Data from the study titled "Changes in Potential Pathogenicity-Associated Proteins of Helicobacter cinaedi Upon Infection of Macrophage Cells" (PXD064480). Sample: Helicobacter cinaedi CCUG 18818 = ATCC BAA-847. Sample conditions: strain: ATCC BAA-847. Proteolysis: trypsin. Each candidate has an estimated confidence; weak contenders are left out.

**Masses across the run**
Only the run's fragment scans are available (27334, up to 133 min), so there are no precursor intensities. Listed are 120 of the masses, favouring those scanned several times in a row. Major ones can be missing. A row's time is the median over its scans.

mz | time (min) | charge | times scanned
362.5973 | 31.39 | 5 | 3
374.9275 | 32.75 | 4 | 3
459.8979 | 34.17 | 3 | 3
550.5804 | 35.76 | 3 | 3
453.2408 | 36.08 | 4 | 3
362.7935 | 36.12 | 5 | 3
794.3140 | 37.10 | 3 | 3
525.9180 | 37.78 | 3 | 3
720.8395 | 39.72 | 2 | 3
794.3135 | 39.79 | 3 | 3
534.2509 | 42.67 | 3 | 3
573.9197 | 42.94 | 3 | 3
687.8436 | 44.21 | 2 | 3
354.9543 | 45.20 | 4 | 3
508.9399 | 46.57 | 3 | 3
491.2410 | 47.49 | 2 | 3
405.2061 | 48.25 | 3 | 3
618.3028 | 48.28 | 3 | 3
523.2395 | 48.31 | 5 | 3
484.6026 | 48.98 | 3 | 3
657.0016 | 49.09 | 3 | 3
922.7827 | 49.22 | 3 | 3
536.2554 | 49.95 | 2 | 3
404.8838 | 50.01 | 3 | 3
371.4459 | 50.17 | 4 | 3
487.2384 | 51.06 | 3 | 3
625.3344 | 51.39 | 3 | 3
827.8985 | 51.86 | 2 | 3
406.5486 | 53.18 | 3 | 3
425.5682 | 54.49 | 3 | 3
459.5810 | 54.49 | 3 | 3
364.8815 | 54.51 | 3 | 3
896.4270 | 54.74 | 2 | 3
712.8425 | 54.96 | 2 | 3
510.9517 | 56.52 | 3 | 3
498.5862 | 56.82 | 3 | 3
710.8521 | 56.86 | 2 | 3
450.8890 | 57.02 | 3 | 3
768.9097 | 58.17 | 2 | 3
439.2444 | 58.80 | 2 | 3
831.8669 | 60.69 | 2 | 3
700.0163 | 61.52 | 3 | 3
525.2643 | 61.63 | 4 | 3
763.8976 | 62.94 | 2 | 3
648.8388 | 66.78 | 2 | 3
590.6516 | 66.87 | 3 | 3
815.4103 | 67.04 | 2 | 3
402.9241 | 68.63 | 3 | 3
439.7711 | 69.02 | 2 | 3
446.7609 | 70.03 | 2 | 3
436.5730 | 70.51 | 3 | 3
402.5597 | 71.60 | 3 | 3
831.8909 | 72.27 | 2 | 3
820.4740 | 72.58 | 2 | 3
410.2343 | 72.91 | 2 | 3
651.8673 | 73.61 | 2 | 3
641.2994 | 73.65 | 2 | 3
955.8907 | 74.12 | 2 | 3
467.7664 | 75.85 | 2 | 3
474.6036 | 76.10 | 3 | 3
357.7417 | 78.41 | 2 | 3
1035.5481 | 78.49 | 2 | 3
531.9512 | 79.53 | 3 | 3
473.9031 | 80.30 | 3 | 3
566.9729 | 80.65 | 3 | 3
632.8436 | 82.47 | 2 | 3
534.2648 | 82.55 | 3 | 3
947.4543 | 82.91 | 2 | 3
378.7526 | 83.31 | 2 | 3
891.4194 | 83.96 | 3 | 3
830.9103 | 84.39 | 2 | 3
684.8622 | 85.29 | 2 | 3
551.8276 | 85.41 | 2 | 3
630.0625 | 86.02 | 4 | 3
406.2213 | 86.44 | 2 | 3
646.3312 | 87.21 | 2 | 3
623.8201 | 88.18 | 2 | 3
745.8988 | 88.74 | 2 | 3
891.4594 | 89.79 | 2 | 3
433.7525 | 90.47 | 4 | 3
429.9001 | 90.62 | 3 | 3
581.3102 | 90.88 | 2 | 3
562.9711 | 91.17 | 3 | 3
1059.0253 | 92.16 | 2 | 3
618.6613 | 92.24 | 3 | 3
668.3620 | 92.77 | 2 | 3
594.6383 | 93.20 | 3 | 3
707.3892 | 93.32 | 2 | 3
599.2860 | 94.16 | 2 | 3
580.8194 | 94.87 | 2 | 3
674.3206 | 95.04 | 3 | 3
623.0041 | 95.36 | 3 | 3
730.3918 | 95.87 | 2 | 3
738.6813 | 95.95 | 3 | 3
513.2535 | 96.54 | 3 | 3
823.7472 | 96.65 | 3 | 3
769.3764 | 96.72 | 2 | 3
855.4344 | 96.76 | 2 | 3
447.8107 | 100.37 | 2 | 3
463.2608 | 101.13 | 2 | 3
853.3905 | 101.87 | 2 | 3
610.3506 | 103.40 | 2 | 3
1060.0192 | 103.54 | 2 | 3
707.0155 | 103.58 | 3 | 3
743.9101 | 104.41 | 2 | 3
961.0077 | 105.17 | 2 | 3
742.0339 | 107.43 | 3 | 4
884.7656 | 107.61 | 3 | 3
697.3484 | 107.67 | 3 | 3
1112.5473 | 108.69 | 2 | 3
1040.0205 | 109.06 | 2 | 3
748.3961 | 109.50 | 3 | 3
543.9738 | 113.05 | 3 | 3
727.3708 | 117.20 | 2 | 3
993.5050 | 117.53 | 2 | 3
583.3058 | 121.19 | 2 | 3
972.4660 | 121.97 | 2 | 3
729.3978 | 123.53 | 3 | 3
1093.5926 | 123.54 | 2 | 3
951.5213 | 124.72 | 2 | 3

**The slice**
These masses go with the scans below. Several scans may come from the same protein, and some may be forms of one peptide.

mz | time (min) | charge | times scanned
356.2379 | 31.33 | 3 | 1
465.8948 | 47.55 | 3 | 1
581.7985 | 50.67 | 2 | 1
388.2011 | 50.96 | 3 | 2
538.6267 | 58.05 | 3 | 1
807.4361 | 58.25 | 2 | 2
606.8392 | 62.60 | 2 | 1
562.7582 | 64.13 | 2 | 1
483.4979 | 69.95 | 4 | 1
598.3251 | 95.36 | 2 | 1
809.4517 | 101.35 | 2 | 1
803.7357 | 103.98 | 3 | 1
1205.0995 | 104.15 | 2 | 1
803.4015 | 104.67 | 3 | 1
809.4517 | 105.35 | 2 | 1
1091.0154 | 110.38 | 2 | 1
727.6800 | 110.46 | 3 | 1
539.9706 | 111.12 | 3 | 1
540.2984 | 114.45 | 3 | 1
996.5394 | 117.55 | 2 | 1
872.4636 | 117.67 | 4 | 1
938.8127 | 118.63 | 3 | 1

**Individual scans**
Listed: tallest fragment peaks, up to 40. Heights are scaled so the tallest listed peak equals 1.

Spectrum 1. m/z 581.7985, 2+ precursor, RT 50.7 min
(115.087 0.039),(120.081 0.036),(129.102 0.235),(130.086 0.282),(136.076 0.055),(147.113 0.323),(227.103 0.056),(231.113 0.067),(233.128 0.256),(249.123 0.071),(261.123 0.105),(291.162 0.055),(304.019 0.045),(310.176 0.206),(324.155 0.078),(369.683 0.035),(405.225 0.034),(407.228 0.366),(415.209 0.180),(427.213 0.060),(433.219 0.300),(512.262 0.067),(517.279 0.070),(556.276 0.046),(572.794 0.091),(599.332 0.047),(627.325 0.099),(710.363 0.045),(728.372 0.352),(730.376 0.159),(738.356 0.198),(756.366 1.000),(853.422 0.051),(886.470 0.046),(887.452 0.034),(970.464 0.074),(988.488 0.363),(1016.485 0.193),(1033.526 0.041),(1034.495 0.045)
Putative peptide: EFRPPEPYK
Probability correct: 99%
From: Large ribosomal subunit protein uL6 (rplF, A0AAI8MLN1)
Fragment matches: 120.081 immonium F, 129.102 y1-H2O+, 130.086 y1-NH3+, 136.076 immonium Y, 147.113 y1+, 227.103 int. PE, 233.128 int. PY-CO, 249.123 a2+, 261.123 int. PY, 310.176 y2+, 324.155 int. PPE, 369.683 b6-H2O++, 405.225 a3+, 407.228 y3+, 415.209 b3-H2O+, 427.213 b7++, 433.219 b3+, 512.262 b4-H2O+, 517.279 y8++, 572.794 precursor-H2O++, 599.332 a5+, 627.325 b5+, 728.372 a6+, 730.376 y6+, 738.356 b6-H2O+, 756.366 b6+, 853.422 b7+, 886.470 y7+, 988.488 a8+, 1016.485 b8+

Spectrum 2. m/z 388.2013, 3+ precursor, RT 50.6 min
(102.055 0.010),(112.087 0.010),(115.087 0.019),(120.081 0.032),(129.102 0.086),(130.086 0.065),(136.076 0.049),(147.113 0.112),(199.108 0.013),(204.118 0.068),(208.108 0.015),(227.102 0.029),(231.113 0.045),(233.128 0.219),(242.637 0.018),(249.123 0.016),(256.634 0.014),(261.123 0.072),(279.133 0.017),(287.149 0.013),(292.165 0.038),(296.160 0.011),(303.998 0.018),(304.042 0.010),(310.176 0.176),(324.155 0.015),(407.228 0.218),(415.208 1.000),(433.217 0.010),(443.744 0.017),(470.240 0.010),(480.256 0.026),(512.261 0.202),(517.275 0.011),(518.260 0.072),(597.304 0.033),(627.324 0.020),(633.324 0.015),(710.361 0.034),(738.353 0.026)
Same neutral mass as scan 1, at another charge and at about the same time. Shared peaks include that scan's b3+, b5+, y1+, y2+, y3+ and y8++.
Putative peptide: EFRPPEPYK
Probability correct: 99%
From: Large ribosomal subunit protein uL6 (rplF, A0AAI8MLN1)
Fragment matches: 102.055 a1+, 112.087 immonium R-NH3, 120.081 immonium F, 129.102 y1-H2O+, 130.086 y1-NH3+, 136.076 immonium Y, 147.113 y1+, 199.108 int. PE-CO, 204.118 y3++, 208.108 b3-H2O++, 227.102 int. PE, 233.128 int. PY-CO, 249.123 a2+, 256.634 b4-H2O++, 261.123 int. PY, 292.165 y2-H2O+, 310.176 y2+, 324.155 int. PPE, 407.228 y3+, 415.208 b3-H2O+, 433.217 b3+, 443.744 y7++, 480.256 int. RPPE, 512.261 b4-H2O+, 517.275 y8++, 518.260 y4-H2O+, 627.324 b5+, 633.324 y5+, 738.353 b6-H2O+

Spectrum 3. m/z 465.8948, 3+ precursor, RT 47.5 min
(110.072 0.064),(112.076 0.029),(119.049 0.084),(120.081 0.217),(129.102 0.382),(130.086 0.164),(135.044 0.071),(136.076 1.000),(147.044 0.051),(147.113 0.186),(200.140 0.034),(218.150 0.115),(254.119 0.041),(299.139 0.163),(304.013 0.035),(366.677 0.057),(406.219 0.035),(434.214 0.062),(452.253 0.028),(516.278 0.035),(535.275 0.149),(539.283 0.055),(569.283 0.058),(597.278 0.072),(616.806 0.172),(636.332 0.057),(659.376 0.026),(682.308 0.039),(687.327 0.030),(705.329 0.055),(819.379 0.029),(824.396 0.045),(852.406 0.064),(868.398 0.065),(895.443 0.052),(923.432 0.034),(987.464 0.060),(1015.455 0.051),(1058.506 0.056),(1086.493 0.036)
Putative peptide: YYNRYPSSFAK
Probability correct: 99%
From: Sulfatase domain-containing protein (HCBAA847_1897, A0AAI8QHK3)
Fragment matches: 120.081 immonium F, 129.102 y1-H2O+, 130.086 y1-NH3+, 136.076 immonium Y, 147.113 y1+, 200.140 y2-H2O+, 218.150 y2+, 299.139 b4++, 434.214 int. YNR, 452.253 y4+, 535.275 y9++, 539.283 y5+, 569.283 a4+, 597.278 b4+, 616.806 y10++, 636.332 y6+

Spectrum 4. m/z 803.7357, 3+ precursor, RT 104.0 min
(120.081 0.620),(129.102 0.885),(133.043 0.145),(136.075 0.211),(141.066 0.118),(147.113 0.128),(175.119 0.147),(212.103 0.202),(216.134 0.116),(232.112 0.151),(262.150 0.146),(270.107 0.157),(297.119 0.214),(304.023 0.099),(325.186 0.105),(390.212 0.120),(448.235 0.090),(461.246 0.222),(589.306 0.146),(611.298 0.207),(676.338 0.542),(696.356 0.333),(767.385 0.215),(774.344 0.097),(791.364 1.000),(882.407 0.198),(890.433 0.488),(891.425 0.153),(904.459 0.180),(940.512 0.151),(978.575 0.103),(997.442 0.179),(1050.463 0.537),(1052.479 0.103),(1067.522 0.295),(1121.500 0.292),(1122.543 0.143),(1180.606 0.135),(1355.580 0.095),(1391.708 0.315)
Putative peptide: VKIDLQGDALSFAC(+57.02)VDSQAQSR with an M+1 precursor
Probability correct: 98%
From: Large ribosomal subunit protein uL6 (rplF, A0AAI8MLN1)
Fragment matches: 120.081 immonium F, 133.043 immonium C(cam), 175.119 y1+, 262.150 y2+, 390.212 y3+, 461.246 y4+, 589.306 y5+, 676.338 y6+, 774.344 y7-NH3+, 791.364 y7+, 890.433 y8+, 940.512 b9+, 1050.463 y9+, 1121.500 y10+

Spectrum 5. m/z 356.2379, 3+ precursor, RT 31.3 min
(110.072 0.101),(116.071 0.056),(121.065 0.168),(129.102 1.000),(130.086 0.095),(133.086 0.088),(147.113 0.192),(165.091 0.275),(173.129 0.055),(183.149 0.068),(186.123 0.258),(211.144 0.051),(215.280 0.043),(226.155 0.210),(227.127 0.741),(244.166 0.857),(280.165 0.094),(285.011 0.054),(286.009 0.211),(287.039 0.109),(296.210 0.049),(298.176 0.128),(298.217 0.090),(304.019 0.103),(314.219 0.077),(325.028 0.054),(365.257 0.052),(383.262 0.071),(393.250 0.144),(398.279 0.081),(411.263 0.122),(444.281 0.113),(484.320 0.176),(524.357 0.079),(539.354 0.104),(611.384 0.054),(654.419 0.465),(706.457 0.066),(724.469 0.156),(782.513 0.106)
Putative peptide: VGKKPISIPK
Probability correct: 99%
From: Large ribosomal subunit protein uL6 (rplF, A0AAI8MLN1)
Fragment matches: 129.102 a2+, 130.086 y1-NH3+, 147.113 y1+, 183.149 int. PI-CO, 186.123 int. GK, 211.144 int. PI, 226.155 y2-H2O+, 244.166 y2+, 280.165 int. PIS-H2O, 298.176 int. PIS, 314.219 int. GKK, 411.263 int. PISI, 444.281 y4+, 484.320 y9++, 539.354 y5-H2O+, 654.419 y6+, 782.513 y7+

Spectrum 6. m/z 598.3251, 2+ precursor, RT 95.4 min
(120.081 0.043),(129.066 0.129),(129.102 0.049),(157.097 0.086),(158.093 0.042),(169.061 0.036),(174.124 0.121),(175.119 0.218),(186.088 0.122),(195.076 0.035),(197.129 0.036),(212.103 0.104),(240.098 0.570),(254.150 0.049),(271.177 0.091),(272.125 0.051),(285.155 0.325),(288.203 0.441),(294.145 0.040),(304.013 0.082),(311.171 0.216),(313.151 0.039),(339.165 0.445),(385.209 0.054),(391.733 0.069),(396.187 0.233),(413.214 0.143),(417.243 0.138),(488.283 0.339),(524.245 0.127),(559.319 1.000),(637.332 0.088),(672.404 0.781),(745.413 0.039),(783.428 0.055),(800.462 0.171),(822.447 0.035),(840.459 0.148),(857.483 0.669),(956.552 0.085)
Putative peptide: (-17.03)-QQVGQIAAEIR
Probability correct: 99%
From: Large ribosomal subunit protein uL6 (rplF, A0AAI8MLN1)
Fragment matches: 129.102 int. VG-CO, 157.097 int. VG, 158.093 y1-NH3+, 175.119 y1+, 186.088 int. GQ, 212.103 a2+, 240.098 b2+, 271.177 y2-NH3+, 272.125 int. AAE, 285.155 int. QVG, 288.203 y2+, 311.171 a3+, 339.165 b3+, 385.209 int. IAAE, 391.733 y7-H2O++, 396.187 b4+, 413.214 int. QVGQ, 417.243 y3+, 488.283 y4+, 524.245 b5+, 559.319 y5+, 637.332 b6+, 672.404 y6+, 783.428 y7-NH3+, 800.462 y7+, 840.459 y8-NH3+, 857.483 y8+, 956.552 y9+

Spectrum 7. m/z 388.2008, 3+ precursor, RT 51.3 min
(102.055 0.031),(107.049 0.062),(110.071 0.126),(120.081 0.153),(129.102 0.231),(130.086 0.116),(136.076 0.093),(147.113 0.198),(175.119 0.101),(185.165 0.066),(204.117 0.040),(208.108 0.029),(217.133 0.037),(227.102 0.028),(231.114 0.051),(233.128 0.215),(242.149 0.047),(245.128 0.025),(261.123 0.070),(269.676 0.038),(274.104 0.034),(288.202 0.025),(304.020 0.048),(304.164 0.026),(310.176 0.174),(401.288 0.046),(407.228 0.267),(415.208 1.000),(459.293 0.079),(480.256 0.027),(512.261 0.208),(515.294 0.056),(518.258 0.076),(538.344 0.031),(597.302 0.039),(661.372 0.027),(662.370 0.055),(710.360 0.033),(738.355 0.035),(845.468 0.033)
Same precursor as scan 2. The peaks in common include scan 2's y1+, y2+, y3+ and y3++.
Putative peptide: EFRPPEPYK
Probability correct: 90%
From: Large ribosomal subunit protein uL6 (rplF, A0AAI8MLN1)
Fragment matches: 102.055 a1+, 120.081 immonium F, 129.102 y1-H2O+, 130.086 y1-NH3+, 136.076 immonium Y, 147.113 y1+, 204.117 y3++, 208.108 b3-H2O++, 227.102 int. PE, 233.128 int. PY-CO, 261.123 int. PY, 310.176 y2+, 407.228 y3+, 415.208 b3-H2O+, 480.256 int. RPPE, 512.261 b4-H2O+, 518.258 y4-H2O+, 738.355 b6-H2O+

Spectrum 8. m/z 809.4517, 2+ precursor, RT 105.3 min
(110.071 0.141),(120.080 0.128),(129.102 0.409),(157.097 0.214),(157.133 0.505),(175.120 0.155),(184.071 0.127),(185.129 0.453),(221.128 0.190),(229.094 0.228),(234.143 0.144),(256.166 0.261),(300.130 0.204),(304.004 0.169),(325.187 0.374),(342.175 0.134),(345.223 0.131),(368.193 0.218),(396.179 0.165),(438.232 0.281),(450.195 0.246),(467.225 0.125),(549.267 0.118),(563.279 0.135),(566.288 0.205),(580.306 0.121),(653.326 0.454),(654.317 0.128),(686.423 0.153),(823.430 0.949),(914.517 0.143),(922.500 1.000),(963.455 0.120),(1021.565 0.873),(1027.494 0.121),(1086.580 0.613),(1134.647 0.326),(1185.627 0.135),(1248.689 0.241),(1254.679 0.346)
Putative peptide: ALANNIVVGLSQGFSK
Probability correct: 99%
From: Large ribosomal subunit protein uL6 (rplF, A0AAI8MLN1)
Fragment matches: 120.080 immonium F, 129.102 y1-H2O+, 157.097 int. VG, 157.133 a2+, 185.129 b2+, 229.094 int. NN, 234.143 y2+, 256.166 b3+, 300.130 int. ANN, 342.175 int. NNI, 438.232 y4+, 467.225 b5-NH3+, 549.267 y5-NH3+, 566.288 y5+, 580.306 b6-NH3+, 653.326 y6+, 823.430 y8+, 922.500 y9+, 1021.565 y10+, 1134.647 y11+, 1248.689 y12+

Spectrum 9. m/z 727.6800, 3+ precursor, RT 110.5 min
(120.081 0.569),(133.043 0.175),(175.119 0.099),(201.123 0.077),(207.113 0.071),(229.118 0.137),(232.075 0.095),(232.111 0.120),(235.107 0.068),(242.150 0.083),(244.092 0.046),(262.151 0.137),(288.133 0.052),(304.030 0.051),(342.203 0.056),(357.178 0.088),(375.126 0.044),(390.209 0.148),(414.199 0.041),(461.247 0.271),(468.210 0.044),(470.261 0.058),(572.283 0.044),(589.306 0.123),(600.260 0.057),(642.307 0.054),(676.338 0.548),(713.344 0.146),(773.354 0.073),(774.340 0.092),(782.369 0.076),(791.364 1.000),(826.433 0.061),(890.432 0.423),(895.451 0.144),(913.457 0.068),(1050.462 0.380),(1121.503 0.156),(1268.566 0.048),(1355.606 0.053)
Putative peptide: IDLQGDALSFAC(+57.02)VDSQAQSR
Probability correct: 99%
From: Large ribosomal subunit protein uL6 (rplF, A0AAI8MLN1)
Fragment matches: 120.081 immonium F, 133.043 immonium C(cam), 175.119 y1+, 201.123 a2+, 207.113 int. SF-CO, 229.118 b2+, 232.075 int. AC(+57.02), 235.107 int. SF, 242.150 int. LQ, 244.092 int. GDA, 262.151 y2+, 342.203 b3+, 357.178 int. DLQ, 390.209 y3+, 414.199 int. DLQG, 461.247 y4+, 470.261 b4+, 572.283 y5-NH3+, 589.306 y5+, 642.307 b6+, 676.338 y6+, 713.344 b7+, 773.354 y7-H2O+, 774.340 y7-NH3+, 791.364 y7+, 826.433 b8+, 890.432 y8+, 895.451 b9-H2O+, 913.457 b9+, 1050.462 y9+, 1121.503 y10+, 1268.566 y11+, 1355.606 y12+

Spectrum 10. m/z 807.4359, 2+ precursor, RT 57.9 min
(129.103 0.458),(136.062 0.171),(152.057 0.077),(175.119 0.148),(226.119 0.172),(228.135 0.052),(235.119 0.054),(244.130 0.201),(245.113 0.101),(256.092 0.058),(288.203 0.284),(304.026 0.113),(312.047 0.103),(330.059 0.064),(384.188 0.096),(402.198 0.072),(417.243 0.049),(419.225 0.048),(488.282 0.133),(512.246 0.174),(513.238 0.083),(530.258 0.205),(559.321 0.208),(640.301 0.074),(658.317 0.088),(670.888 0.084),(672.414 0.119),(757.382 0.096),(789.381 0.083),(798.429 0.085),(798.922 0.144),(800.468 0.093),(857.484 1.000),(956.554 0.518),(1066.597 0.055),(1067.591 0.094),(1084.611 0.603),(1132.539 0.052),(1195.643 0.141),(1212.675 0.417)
Against scan 6, this peptide measures about 418.22 Da heavier. Recurring here: scan 6's y2+, y3+, y4+, y5+, y6+, y7+, y8+ and y9+. Moved by the same mass: that scan's b2+ to 658.317 (b6+ here), b3+ to 757.382 (b7+ here).
Putative peptide: GTDKQQVGQIAAEIR
Probability correct: 99%
From: Large ribosomal subunit protein uL6 (rplF, A0AAI8MLN1)
Fragment matches: 175.119 y1+, 228.135 int. QV, 244.130 int. DK, 256.092 b3-H2O+, 288.203 y2+, 384.188 b4-H2O+, 402.198 b4+, 417.243 y3+, 488.282 y4+, 512.246 b5-H2O+, 513.238 b5-NH3+, 530.258 b5+, 559.321 y5+, 640.301 b6-H2O+, 658.317 b6+, 670.888 y12++, 672.414 y6+, 757.382 b7+, 798.429 precursor-H2O++, 798.922 precursor-NH3++, 800.468 y7+, 857.484 y8+, 956.554 y9+, 1066.597 y10-H2O+, 1067.591 y10-NH3+, 1084.611 y10+, 1195.643 y11-NH3+, 1212.675 y11+

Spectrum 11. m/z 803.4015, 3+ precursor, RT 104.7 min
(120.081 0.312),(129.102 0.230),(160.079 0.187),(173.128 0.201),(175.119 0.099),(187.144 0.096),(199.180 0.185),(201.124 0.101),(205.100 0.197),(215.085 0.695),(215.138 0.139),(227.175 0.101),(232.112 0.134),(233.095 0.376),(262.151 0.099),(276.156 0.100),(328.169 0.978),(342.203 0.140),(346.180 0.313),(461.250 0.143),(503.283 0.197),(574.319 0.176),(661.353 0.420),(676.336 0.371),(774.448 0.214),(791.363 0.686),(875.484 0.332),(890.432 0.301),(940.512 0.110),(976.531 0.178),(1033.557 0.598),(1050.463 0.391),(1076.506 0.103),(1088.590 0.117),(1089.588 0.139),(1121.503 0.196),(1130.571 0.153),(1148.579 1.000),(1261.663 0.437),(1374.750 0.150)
Relative to scan 9, the neutral mass is about 227.16 Da heavier. Shared peaks include scan 9's y1+, y2+, y4+, y6+, y7+, y8+, y9+ and y10+. Moved by the same mass: scan 9's b7+ to 940.512 (b9+ here).
Putative peptide: VKIDLQGDALSFAC(+57.02)VDSQAQSR
Probability correct: 90%
From: Large ribosomal subunit protein uL6 (rplF, A0AAI8MLN1)
Fragment matches: 120.081 immonium F, 175.119 y1+, 262.151 y2+, 342.203 int. IDL, 461.250 y4+, 676.336 y6+, 791.363 y7+, 890.432 y8+, 940.512 b9+, 1050.463 y9+, 1121.503 y10+

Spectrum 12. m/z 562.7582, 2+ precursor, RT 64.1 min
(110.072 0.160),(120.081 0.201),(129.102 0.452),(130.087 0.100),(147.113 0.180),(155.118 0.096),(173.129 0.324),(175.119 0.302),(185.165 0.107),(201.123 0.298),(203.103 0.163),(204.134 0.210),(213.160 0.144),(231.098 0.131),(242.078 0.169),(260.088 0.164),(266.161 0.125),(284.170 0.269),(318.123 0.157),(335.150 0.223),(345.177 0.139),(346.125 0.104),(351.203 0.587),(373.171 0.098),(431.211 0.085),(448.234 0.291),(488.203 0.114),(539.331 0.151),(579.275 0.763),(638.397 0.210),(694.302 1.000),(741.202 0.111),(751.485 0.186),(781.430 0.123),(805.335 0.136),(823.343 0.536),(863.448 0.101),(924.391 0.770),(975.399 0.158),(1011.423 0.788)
Putative peptide: LSTEDMLC(+57.02)R
Probability correct: 99%
From: Sulfatase domain-containing protein (HCBAA847_1897, A0AAI8QHK3)
Fragment matches: 173.129 a2+, 175.119 y1+, 201.123 b2+, 203.103 int. TE-CO, 231.098 int. TE, 318.123 y2-NH3+, 335.150 y2+, 346.125 int. TED, 431.211 b4+, 448.234 y3+, 579.275 y4+, 694.302 y5+, 805.335 y6-H2O+, 823.343 y6+, 924.391 y7+, 1011.423 y8+

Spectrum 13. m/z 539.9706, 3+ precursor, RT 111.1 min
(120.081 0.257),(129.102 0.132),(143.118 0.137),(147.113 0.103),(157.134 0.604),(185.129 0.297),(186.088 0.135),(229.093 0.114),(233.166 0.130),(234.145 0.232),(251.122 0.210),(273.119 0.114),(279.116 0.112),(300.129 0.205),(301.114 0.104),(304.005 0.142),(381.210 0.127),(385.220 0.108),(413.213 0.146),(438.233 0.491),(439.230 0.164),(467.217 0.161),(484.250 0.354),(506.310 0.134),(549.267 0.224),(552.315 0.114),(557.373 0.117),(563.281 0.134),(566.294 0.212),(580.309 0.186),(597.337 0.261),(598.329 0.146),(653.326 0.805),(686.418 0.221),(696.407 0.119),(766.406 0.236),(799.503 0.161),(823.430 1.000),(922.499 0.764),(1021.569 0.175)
The same neutral mass as scan 8, at another charge, but 6 min later. Shared peaks include that scan's b2+, y2+, y4+, y5+, y6+, y8+, y9+ and y10+.
Putative peptide: ALANNIVVGLSQGFSK
Probability correct: 99%
From: Large ribosomal subunit protein uL6 (rplF, A0AAI8MLN1)
Fragment matches: 120.081 immonium F, 129.102 y1-H2O+, 147.113 y1+, 157.134 a2+, 185.129 b2+, 186.088 int. AN, 229.093 int. NN, 234.145 y2+, 273.119 int. SQG, 300.129 int. ANN, 381.210 y3+, 413.213 int. LANN, 438.233 y4+, 484.250 b5+, 549.267 y5-NH3+, 566.294 y5+, 580.309 b6-NH3+, 597.337 b6+, 653.326 y6+, 696.407 b7+, 766.406 y7+, 823.430 y8+, 922.499 y9+, 1021.569 y10+

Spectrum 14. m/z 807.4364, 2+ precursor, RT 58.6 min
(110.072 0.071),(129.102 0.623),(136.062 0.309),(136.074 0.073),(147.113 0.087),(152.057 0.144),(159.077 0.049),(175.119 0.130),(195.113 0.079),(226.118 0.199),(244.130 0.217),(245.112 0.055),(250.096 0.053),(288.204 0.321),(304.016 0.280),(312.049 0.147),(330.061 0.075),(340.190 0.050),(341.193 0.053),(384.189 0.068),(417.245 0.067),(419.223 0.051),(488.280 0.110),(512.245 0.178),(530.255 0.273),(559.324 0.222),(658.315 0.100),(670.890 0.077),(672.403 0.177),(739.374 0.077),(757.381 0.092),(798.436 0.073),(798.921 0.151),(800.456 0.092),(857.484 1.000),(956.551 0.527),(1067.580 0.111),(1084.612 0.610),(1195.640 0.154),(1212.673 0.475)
Same precursor as scan 10. Recurring here: that scan's y5+, y6+, y7+, y8+, y9+, y10+, y11+ and y12++.
Putative peptide: GTDKQQVGQIAAEIR
Probability correct: 99%
From: Large ribosomal subunit protein uL6 (rplF, A0AAI8MLN1)
Fragment matches: 159.077 b2+, 175.119 y1+, 244.130 int. DK, 288.204 y2+, 384.189 b4-H2O+, 417.245 y3+, 488.280 y4+, 512.245 b5-H2O+, 530.255 b5+, 559.324 y5+, 658.315 b6+, 670.890 y12++, 672.403 y6+, 739.374 b7-H2O+, 757.381 b7+, 798.436 precursor-H2O++, 798.921 precursor-NH3++, 800.456 y7+, 857.484 y8+, 956.551 y9+, 1067.580 y10-NH3+, 1084.612 y10+, 1195.640 y11-NH3+, 1212.673 y11+

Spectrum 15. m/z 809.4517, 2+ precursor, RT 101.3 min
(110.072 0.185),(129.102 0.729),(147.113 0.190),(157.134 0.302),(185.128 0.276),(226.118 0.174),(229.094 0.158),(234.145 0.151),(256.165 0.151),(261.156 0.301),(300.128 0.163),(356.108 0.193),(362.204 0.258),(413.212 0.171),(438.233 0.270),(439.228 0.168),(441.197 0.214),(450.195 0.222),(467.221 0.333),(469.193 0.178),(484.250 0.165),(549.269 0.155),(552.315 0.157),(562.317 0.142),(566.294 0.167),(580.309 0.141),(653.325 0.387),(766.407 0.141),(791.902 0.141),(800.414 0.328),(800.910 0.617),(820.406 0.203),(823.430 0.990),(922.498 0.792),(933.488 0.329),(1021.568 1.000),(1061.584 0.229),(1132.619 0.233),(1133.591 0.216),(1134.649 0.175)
The same precursor as scan 8, but 4 min earlier. Shared peaks include that scan's y2+, y4+, y5+, y6+, y8+, y9+, y10+ and y11+.
Putative peptide: ALANNIVVGLSQGFSK
Probability correct: 99%
From: Large ribosomal subunit protein uL6 (rplF, A0AAI8MLN1)
Fragment matches: 129.102 y1-H2O+, 147.113 y1+, 157.134 a2+, 185.128 b2+, 229.094 int. NN, 234.145 y2+, 256.165 b3+, 300.128 int. ANN, 413.212 int. LANN, 438.233 y4+, 467.221 b5-NH3+, 484.250 b5+, 549.269 y5-NH3+, 566.294 y5+, 580.309 b6-NH3+, 653.325 y6+, 766.407 y7+, 823.430 y8+, 922.498 y9+, 1021.568 y10+, 1134.649 y11+

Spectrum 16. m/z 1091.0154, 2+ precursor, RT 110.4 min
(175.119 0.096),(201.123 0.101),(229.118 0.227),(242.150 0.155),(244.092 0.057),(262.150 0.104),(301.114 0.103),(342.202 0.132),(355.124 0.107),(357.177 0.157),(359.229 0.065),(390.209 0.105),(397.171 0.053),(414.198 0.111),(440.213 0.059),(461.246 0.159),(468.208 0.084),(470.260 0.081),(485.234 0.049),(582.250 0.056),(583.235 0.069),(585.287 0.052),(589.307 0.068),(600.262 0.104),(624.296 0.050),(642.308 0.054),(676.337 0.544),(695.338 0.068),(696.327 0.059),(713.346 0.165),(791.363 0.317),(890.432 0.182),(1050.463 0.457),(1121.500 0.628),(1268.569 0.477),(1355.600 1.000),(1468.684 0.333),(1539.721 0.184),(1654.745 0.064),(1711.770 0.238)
Same neutral mass as scan 9, at another charge and at about the same time. Shared peaks include scan 9's y5+, y6+, y7+, y8+, y9+, y10+, y11+ and y12+.
Putative peptide: IDLQGDALSFAC(+57.02)VDSQAQSR
Probability correct: 99%
From: Large ribosomal subunit protein uL6 (rplF, A0AAI8MLN1)
Fragment matches: 175.119 y1+, 201.123 a2+, 229.118 b2+, 242.150 int. LQ, 244.092 int. GDA, 262.150 y2+, 301.114 int. QGD, 342.202 b3+, 357.177 int. DLQ, 390.209 y3+, 414.198 int. DLQG, 461.246 y4+, 470.260 b4+, 589.307 y5+, 624.296 b6-H2O+, 642.308 b6+, 676.337 y6+, 695.338 b7-H2O+, 713.346 b7+, 791.363 y7+, 890.432 y8+, 1050.463 y9+, 1121.500 y10+, 1268.569 y11+, 1355.600 y12+, 1468.684 y13+, 1539.721 y14+, 1654.745 y15+, 1711.770 y16+

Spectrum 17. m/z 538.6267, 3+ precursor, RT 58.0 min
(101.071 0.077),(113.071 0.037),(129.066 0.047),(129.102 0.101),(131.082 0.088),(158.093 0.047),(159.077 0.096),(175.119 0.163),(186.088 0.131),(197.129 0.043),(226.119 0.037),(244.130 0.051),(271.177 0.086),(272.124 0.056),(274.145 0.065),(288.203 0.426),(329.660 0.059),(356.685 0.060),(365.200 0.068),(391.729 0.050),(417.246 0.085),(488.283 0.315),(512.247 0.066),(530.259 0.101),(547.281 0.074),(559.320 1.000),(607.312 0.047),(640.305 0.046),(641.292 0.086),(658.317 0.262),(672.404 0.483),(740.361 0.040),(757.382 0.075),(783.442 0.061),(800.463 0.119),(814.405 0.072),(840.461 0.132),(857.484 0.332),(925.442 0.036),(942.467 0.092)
The same neutral mass as scan 14, at another charge. Shared peaks include that scan's y1+, y2+, y3+, y4+, y5+, y6+, y7+ and y8+.
Putative peptide: GTDKQQVGQIAAEIR
Probability correct: 99%
From: Large ribosomal subunit protein uL6 (rplF, A0AAI8MLN1)
Fragment matches: 101.071 immonium Q, 131.082 a2+, 158.093 y1-NH3+, 159.077 b2+, 175.119 y1+, 186.088 int. GQ, 244.130 int. DK, 271.177 y2-NH3+, 272.124 int. AAE, 288.203 y2+, 329.660 b6++, 391.729 y7-H2O++, 417.246 y3+, 488.283 y4+, 512.247 b5-H2O+, 530.259 b5+, 559.320 y5+, 640.305 b6-H2O+, 641.292 b6-NH3+, 658.317 b6+, 672.404 y6+, 740.361 b7-NH3+, 757.382 b7+, 783.442 y7-NH3+, 800.463 y7+, 814.405 b8+, 840.461 y8-NH3+, 857.484 y8+, 925.442 b9-NH3+, 942.467 b9+

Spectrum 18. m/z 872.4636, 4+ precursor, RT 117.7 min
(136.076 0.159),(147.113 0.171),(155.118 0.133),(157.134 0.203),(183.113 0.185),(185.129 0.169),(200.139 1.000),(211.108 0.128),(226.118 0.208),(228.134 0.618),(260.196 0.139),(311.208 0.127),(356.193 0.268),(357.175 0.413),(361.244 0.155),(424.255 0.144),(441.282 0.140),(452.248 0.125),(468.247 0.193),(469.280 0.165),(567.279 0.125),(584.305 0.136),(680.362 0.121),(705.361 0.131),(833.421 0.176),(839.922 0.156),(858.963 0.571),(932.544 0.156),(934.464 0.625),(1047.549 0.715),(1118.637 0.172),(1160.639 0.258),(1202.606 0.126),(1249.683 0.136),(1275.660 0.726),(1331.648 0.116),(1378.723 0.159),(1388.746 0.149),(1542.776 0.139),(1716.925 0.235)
Putative peptide: NLEMALGFSHPVVYPIPAGIEMSVDKNTITIK with an M+2 precursor
Probability correct: 90%
From: Large ribosomal subunit protein uL6 (rplF, A0AAI8MLN1)
Fragment matches: 136.076 immonium Y, 147.113 y1+, 157.134 int. AL-CO, 185.129 int. AL, 200.139 a2+, 211.108 b2-NH3+, 226.118 int. PAG, 228.134 b2+, 260.196 y2+, 357.175 b3+, 361.244 y3+, 468.247 int. PAGIE, 858.963 y16++, 932.544 y8+, 1118.637 y10+, 1249.683 y11+, 1378.723 y12+, 1716.925 y16+

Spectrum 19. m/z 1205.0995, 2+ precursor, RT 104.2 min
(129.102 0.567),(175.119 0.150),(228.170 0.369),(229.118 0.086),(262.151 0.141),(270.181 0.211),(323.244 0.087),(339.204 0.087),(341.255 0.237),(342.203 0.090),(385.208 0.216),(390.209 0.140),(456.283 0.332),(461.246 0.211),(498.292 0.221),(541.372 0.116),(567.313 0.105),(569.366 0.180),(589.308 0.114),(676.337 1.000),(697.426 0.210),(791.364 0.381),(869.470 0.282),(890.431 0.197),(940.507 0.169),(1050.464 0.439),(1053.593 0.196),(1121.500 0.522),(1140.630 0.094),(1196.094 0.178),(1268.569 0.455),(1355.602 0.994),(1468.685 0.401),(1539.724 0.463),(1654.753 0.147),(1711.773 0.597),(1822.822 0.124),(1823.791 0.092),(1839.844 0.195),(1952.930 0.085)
Putative peptide: VKIDLQGDALSFAC(+57.02)VDSQAQSR with an M+1 precursor
Probability correct: 99%
From: Large ribosomal subunit protein uL6 (rplF, A0AAI8MLN1)
Fragment matches: 175.119 y1+, 228.170 b2+, 229.118 int. ID, 262.151 y2+, 323.244 b3-H2O+, 341.255 b3+, 342.203 int. IDL, 390.209 y3+, 456.283 b4+, 461.246 y4+, 541.372 a5+, 569.366 b5+, 589.308 y5+, 676.337 y6+, 697.426 b6+, 791.364 y7+, 869.470 b8+, 890.431 y8+, 940.507 b9+, 1050.464 y9+, 1053.593 b10+, 1121.500 y10+, 1140.630 b11+, 1196.094 precursor-NH3++, 1268.569 y11+, 1355.602 y12+, 1468.685 y13+, 1539.724 y14+, 1654.753 y15+, 1711.773 y16+, 1839.844 y17+, 1952.930 y18+

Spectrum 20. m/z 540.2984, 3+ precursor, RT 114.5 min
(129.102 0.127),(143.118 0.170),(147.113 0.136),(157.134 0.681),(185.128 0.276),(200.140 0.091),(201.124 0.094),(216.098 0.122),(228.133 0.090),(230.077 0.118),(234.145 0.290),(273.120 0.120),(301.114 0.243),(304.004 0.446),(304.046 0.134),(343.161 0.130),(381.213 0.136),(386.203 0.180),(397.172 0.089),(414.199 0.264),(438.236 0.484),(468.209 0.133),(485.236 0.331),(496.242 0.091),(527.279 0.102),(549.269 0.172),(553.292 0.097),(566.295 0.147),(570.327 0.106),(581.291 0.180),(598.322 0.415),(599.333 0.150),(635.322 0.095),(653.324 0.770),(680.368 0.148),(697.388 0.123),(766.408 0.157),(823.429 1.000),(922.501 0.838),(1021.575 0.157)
Compared with scan 13, the neutral mass is about 0.98 Da heavier. Shared peaks include scan 13's y3+, y4+, y5+, y6+, y7+, y8+, y9+ and y10+. Shifted by that mass: scan 13's b5+ to 485.236, b6+ to 598.322, b7+ to 697.388.
Putative peptide: ALAN(+0.98)NIVVGLSQGFSK
Probability correct: 70%
Alternative assignments: ALANN(+0.98)IVVGLSQGFSK [25%]
Positional isomers that this scan does not fully resolve.
From: Large ribosomal subunit protein uL6 (rplF, A0AAI8MLN1)
Fragment matches under the best match: 129.102 y1-H2O+, 147.113 y1+, 157.134 a2+, 185.128 b2+, 200.140 int. NI-CO, 201.124 int. LS, 216.098 int. SQ, 228.133 int. NI, 230.077 int. N(+0.98)N, 234.145 y2+, 273.120 int. SQG, 301.114 int. AN(+0.98)N, 343.161 int. N(+0.98)NI, 381.213 y3+, 386.203 int. GLSQ, 414.199 int. LAN(+0.98)N, 438.236 y4+, 468.209 b5-NH3+, 485.236 b5+, 549.269 y5-NH3+, 566.295 y5+, 570.327 a6+, 581.291 b6-NH3+, 598.322 b6+, 635.322 y6-H2O+, 653.324 y6+, 680.368 b7-NH3+, 697.388 b7+, 766.408 y7+, 823.429 y8+, 922.501 y9+, 1021.575 y10+

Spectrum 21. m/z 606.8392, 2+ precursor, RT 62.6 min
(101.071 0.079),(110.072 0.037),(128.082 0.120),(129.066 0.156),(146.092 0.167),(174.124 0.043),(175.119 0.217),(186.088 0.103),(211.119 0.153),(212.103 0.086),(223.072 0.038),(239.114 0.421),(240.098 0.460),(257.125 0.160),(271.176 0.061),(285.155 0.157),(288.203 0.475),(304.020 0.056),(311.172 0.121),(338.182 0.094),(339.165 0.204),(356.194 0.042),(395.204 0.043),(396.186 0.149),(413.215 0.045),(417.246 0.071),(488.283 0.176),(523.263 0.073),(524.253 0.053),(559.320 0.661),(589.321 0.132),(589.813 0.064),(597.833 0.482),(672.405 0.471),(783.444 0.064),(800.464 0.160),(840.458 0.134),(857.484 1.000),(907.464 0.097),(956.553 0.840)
Against scan 6, this peptide measures about 17.03 Da heavier. The peaks in common include scan 6's y2+, y3+, y4+, y5+, y6+, y7+, y8+ and y9+. Moved by the same mass: scan 6's b2+ to 257.125, b3+ to 356.194, b4+ to 413.215.
Putative peptide: QQVGQIAAEIR
Probability correct: 99%
From: Large ribosomal subunit protein uL6 (rplF, A0AAI8MLN1)
Fragment matches: 101.071 a1+, 175.119 y1+, 186.088 int. GQ, 239.114 b2-H2O+, 240.098 b2-NH3+, 257.125 b2+, 271.176 y2-NH3+, 285.155 int. QVG, 288.203 y2+, 338.182 b3-H2O+, 339.165 b3-NH3+, 356.194 b3+, 395.204 b4-H2O+, 396.186 b4-NH3+, 413.215 b4+, 417.246 y3+, 488.283 y4+, 523.263 b5-H2O+, 559.320 y5+, 597.833 precursor-H2O++, 672.405 y6+, 783.444 y7-NH3+, 800.464 y7+, 840.458 y8-NH3+, 857.484 y8+, 907.464 b9-H2O+, 956.553 y9+

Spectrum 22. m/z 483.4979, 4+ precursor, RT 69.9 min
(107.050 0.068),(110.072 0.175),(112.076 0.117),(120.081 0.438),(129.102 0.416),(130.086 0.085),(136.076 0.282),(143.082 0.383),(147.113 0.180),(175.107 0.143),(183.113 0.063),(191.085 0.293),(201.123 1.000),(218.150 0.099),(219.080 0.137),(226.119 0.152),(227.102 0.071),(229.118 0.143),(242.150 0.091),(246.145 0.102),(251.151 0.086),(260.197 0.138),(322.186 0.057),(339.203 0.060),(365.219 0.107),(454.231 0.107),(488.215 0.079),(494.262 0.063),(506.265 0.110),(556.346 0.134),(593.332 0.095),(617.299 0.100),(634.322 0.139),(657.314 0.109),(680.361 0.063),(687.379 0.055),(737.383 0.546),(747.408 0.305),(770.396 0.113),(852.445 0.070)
Putative peptide: DSKPTFYALHLMGNHAK with an M+1 precursor
Probability correct: 90%
From: Sulfatase domain-containing protein (HCBAA847_1897, A0AAI8QHK3)
Fragment matches: 110.072 immonium H, 120.081 immonium F, 129.102 y1-H2O+, 130.086 y1-NH3+, 136.076 immonium Y, 147.113 y1+, 201.123 y2-NH3+, 218.150 y2+, 322.186 int. ALH, 454.231 y8++, 657.314 y6+, 770.396 y7+

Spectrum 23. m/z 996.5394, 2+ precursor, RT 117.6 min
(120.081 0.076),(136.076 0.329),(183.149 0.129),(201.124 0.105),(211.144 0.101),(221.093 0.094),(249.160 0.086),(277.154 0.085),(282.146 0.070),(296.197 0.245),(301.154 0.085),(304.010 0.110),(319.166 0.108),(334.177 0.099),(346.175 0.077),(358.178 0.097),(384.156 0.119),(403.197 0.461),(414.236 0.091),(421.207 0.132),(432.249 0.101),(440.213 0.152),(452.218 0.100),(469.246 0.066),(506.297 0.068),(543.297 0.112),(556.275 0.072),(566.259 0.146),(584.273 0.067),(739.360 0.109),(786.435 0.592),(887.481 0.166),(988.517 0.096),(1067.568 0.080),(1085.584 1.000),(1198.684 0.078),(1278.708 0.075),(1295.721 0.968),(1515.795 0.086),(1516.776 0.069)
Putative peptide: LSLYGYPLPTTPNLDSIK
Probability correct: 90%
From: Sulfatase domain-containing protein (HCBAA847_1897, A0AAI8QHK3)
Fragment matches: 136.076 immonium Y, 183.149 int. PL-CO, 201.124 b2+, 211.144 int. PL, 221.093 int. YG, 249.160 int. LY-CO, 277.154 int. LY, 296.197 b3-H2O+, 334.177 int. LYG, 384.156 int. YGY, 421.207 int. SLYG, 440.213 int. PNLD, 543.297 y10++, 786.435 y7+, 887.481 y8+, 1067.568 y10-H2O+, 1085.584 y10+, 1278.708 y12-NH3+, 1295.721 y12+, 1515.795 y14+

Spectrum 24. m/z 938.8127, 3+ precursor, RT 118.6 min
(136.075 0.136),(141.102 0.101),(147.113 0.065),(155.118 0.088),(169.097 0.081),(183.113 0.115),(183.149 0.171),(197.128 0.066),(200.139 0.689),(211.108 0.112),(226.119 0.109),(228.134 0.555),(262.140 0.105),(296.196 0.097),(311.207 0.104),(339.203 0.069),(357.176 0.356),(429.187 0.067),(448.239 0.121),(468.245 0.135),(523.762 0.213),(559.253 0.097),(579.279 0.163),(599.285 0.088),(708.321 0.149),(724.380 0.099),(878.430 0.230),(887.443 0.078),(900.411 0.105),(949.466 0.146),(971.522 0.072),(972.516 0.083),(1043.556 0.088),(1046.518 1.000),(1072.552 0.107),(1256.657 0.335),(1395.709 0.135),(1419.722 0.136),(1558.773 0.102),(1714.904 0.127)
Putative peptide: NLEMALGFSHPVVYPIPAGIEMSVDK
Probability correct: 99%
From: Large ribosomal subunit protein uL6 (rplF, A0AAI8MLN1)
Fragment matches: 136.075 immonium Y, 141.102 int. PA-CO, 147.113 y1+, 169.097 int. PA, 197.128 int. PV, 200.139 a2+, 211.108 b2-NH3+, 226.119 int. PAG, 228.134 b2+, 262.140 y2+, 296.196 int. PVV, 339.203 int. IPAG, 357.176 b3+, 429.187 int. GFSH, 448.239 y4+, 468.245 int. PAGIE, 523.762 y10++, 559.253 b5+, 579.279 y5+, 599.285 b11++, 708.321 y6+, 878.430 y8+, 949.466 y9+, 1046.518 y10+, 1256.657 y12+, 1395.709 b13+, 1419.722 y13+, 1558.773 b14+, 1714.904 y16+

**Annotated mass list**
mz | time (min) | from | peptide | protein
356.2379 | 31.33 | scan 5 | VGKKPISIPK | rplF
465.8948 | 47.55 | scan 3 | YYNRYPSSFAK | Sulfatase domain-containing protein (A0AAI8QHK3)
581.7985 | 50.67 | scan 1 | EFRPPEPYK | rplF
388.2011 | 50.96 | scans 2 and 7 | EFRPPEPYK | rplF
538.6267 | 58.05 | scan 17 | GTDKQQVGQIAAEIR | rplF
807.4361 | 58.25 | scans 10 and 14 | GTDKQQVGQIAAEIR | rplF
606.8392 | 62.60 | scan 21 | QQVGQIAAEIR | rplF
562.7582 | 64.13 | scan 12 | LSTEDMLC(+57.02)R | Sulfatase domain-containing protein (A0AAI8QHK3)
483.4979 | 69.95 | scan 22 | DSKPTFYALHLMGNHAK with an M+1 precursor | Sulfatase domain-containing protein (A0AAI8QHK3)
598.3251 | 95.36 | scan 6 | (-17.03)-QQVGQIAAEIR | rplF
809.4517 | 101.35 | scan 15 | ALANNIVVGLSQGFSK | rplF
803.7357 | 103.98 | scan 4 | VKIDLQGDALSFAC(+57.02)VDSQAQSR with an M+1 precursor | rplF
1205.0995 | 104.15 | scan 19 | VKIDLQGDALSFAC(+57.02)VDSQAQSR with an M+1 precursor | rplF
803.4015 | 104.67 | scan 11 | VKIDLQGDALSFAC(+57.02)VDSQAQSR | rplF
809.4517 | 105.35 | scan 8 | ALANNIVVGLSQGFSK | rplF
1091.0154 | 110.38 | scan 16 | IDLQGDALSFAC(+57.02)VDSQAQSR | rplF
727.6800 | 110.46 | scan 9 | IDLQGDALSFAC(+57.02)VDSQAQSR | rplF
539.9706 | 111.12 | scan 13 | ALANNIVVGLSQGFSK | rplF
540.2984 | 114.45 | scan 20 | ALAN(+0.98)NIVVGLSQGFSK (site uncertain) | rplF
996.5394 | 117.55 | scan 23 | LSLYGYPLPTTPNLDSIK | Sulfatase domain-containing protein (A0AAI8QHK3)
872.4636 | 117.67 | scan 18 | NLEMALGFSHPVVYPIPAGIEMSVDKNTITIK with an M+2 precursor | rplF
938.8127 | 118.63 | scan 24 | NLEMALGFSHPVVYPIPAGIEMSVDK | rplF

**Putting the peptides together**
- Scans 1, 2, 4, 5, 6, 7, 8, 9, 10, 11, 13, 14, 15, 16, 17, 18, 19, 20, 21 and 24: 9 peptides of Large ribosomal subunit protein uL6 (rplF, A0AAI8MLN1). These scans cover residues 4-13, 41-62, 70-85 and 102-157 of its 178 residues.
- Scans 3, 12, 22 and 23: 4 peptides of Sulfatase domain-containing protein (HCBAA847_1897, A0AAI8QHK3). These scans cover residues 249-266 and 434-470 of its 656 residues.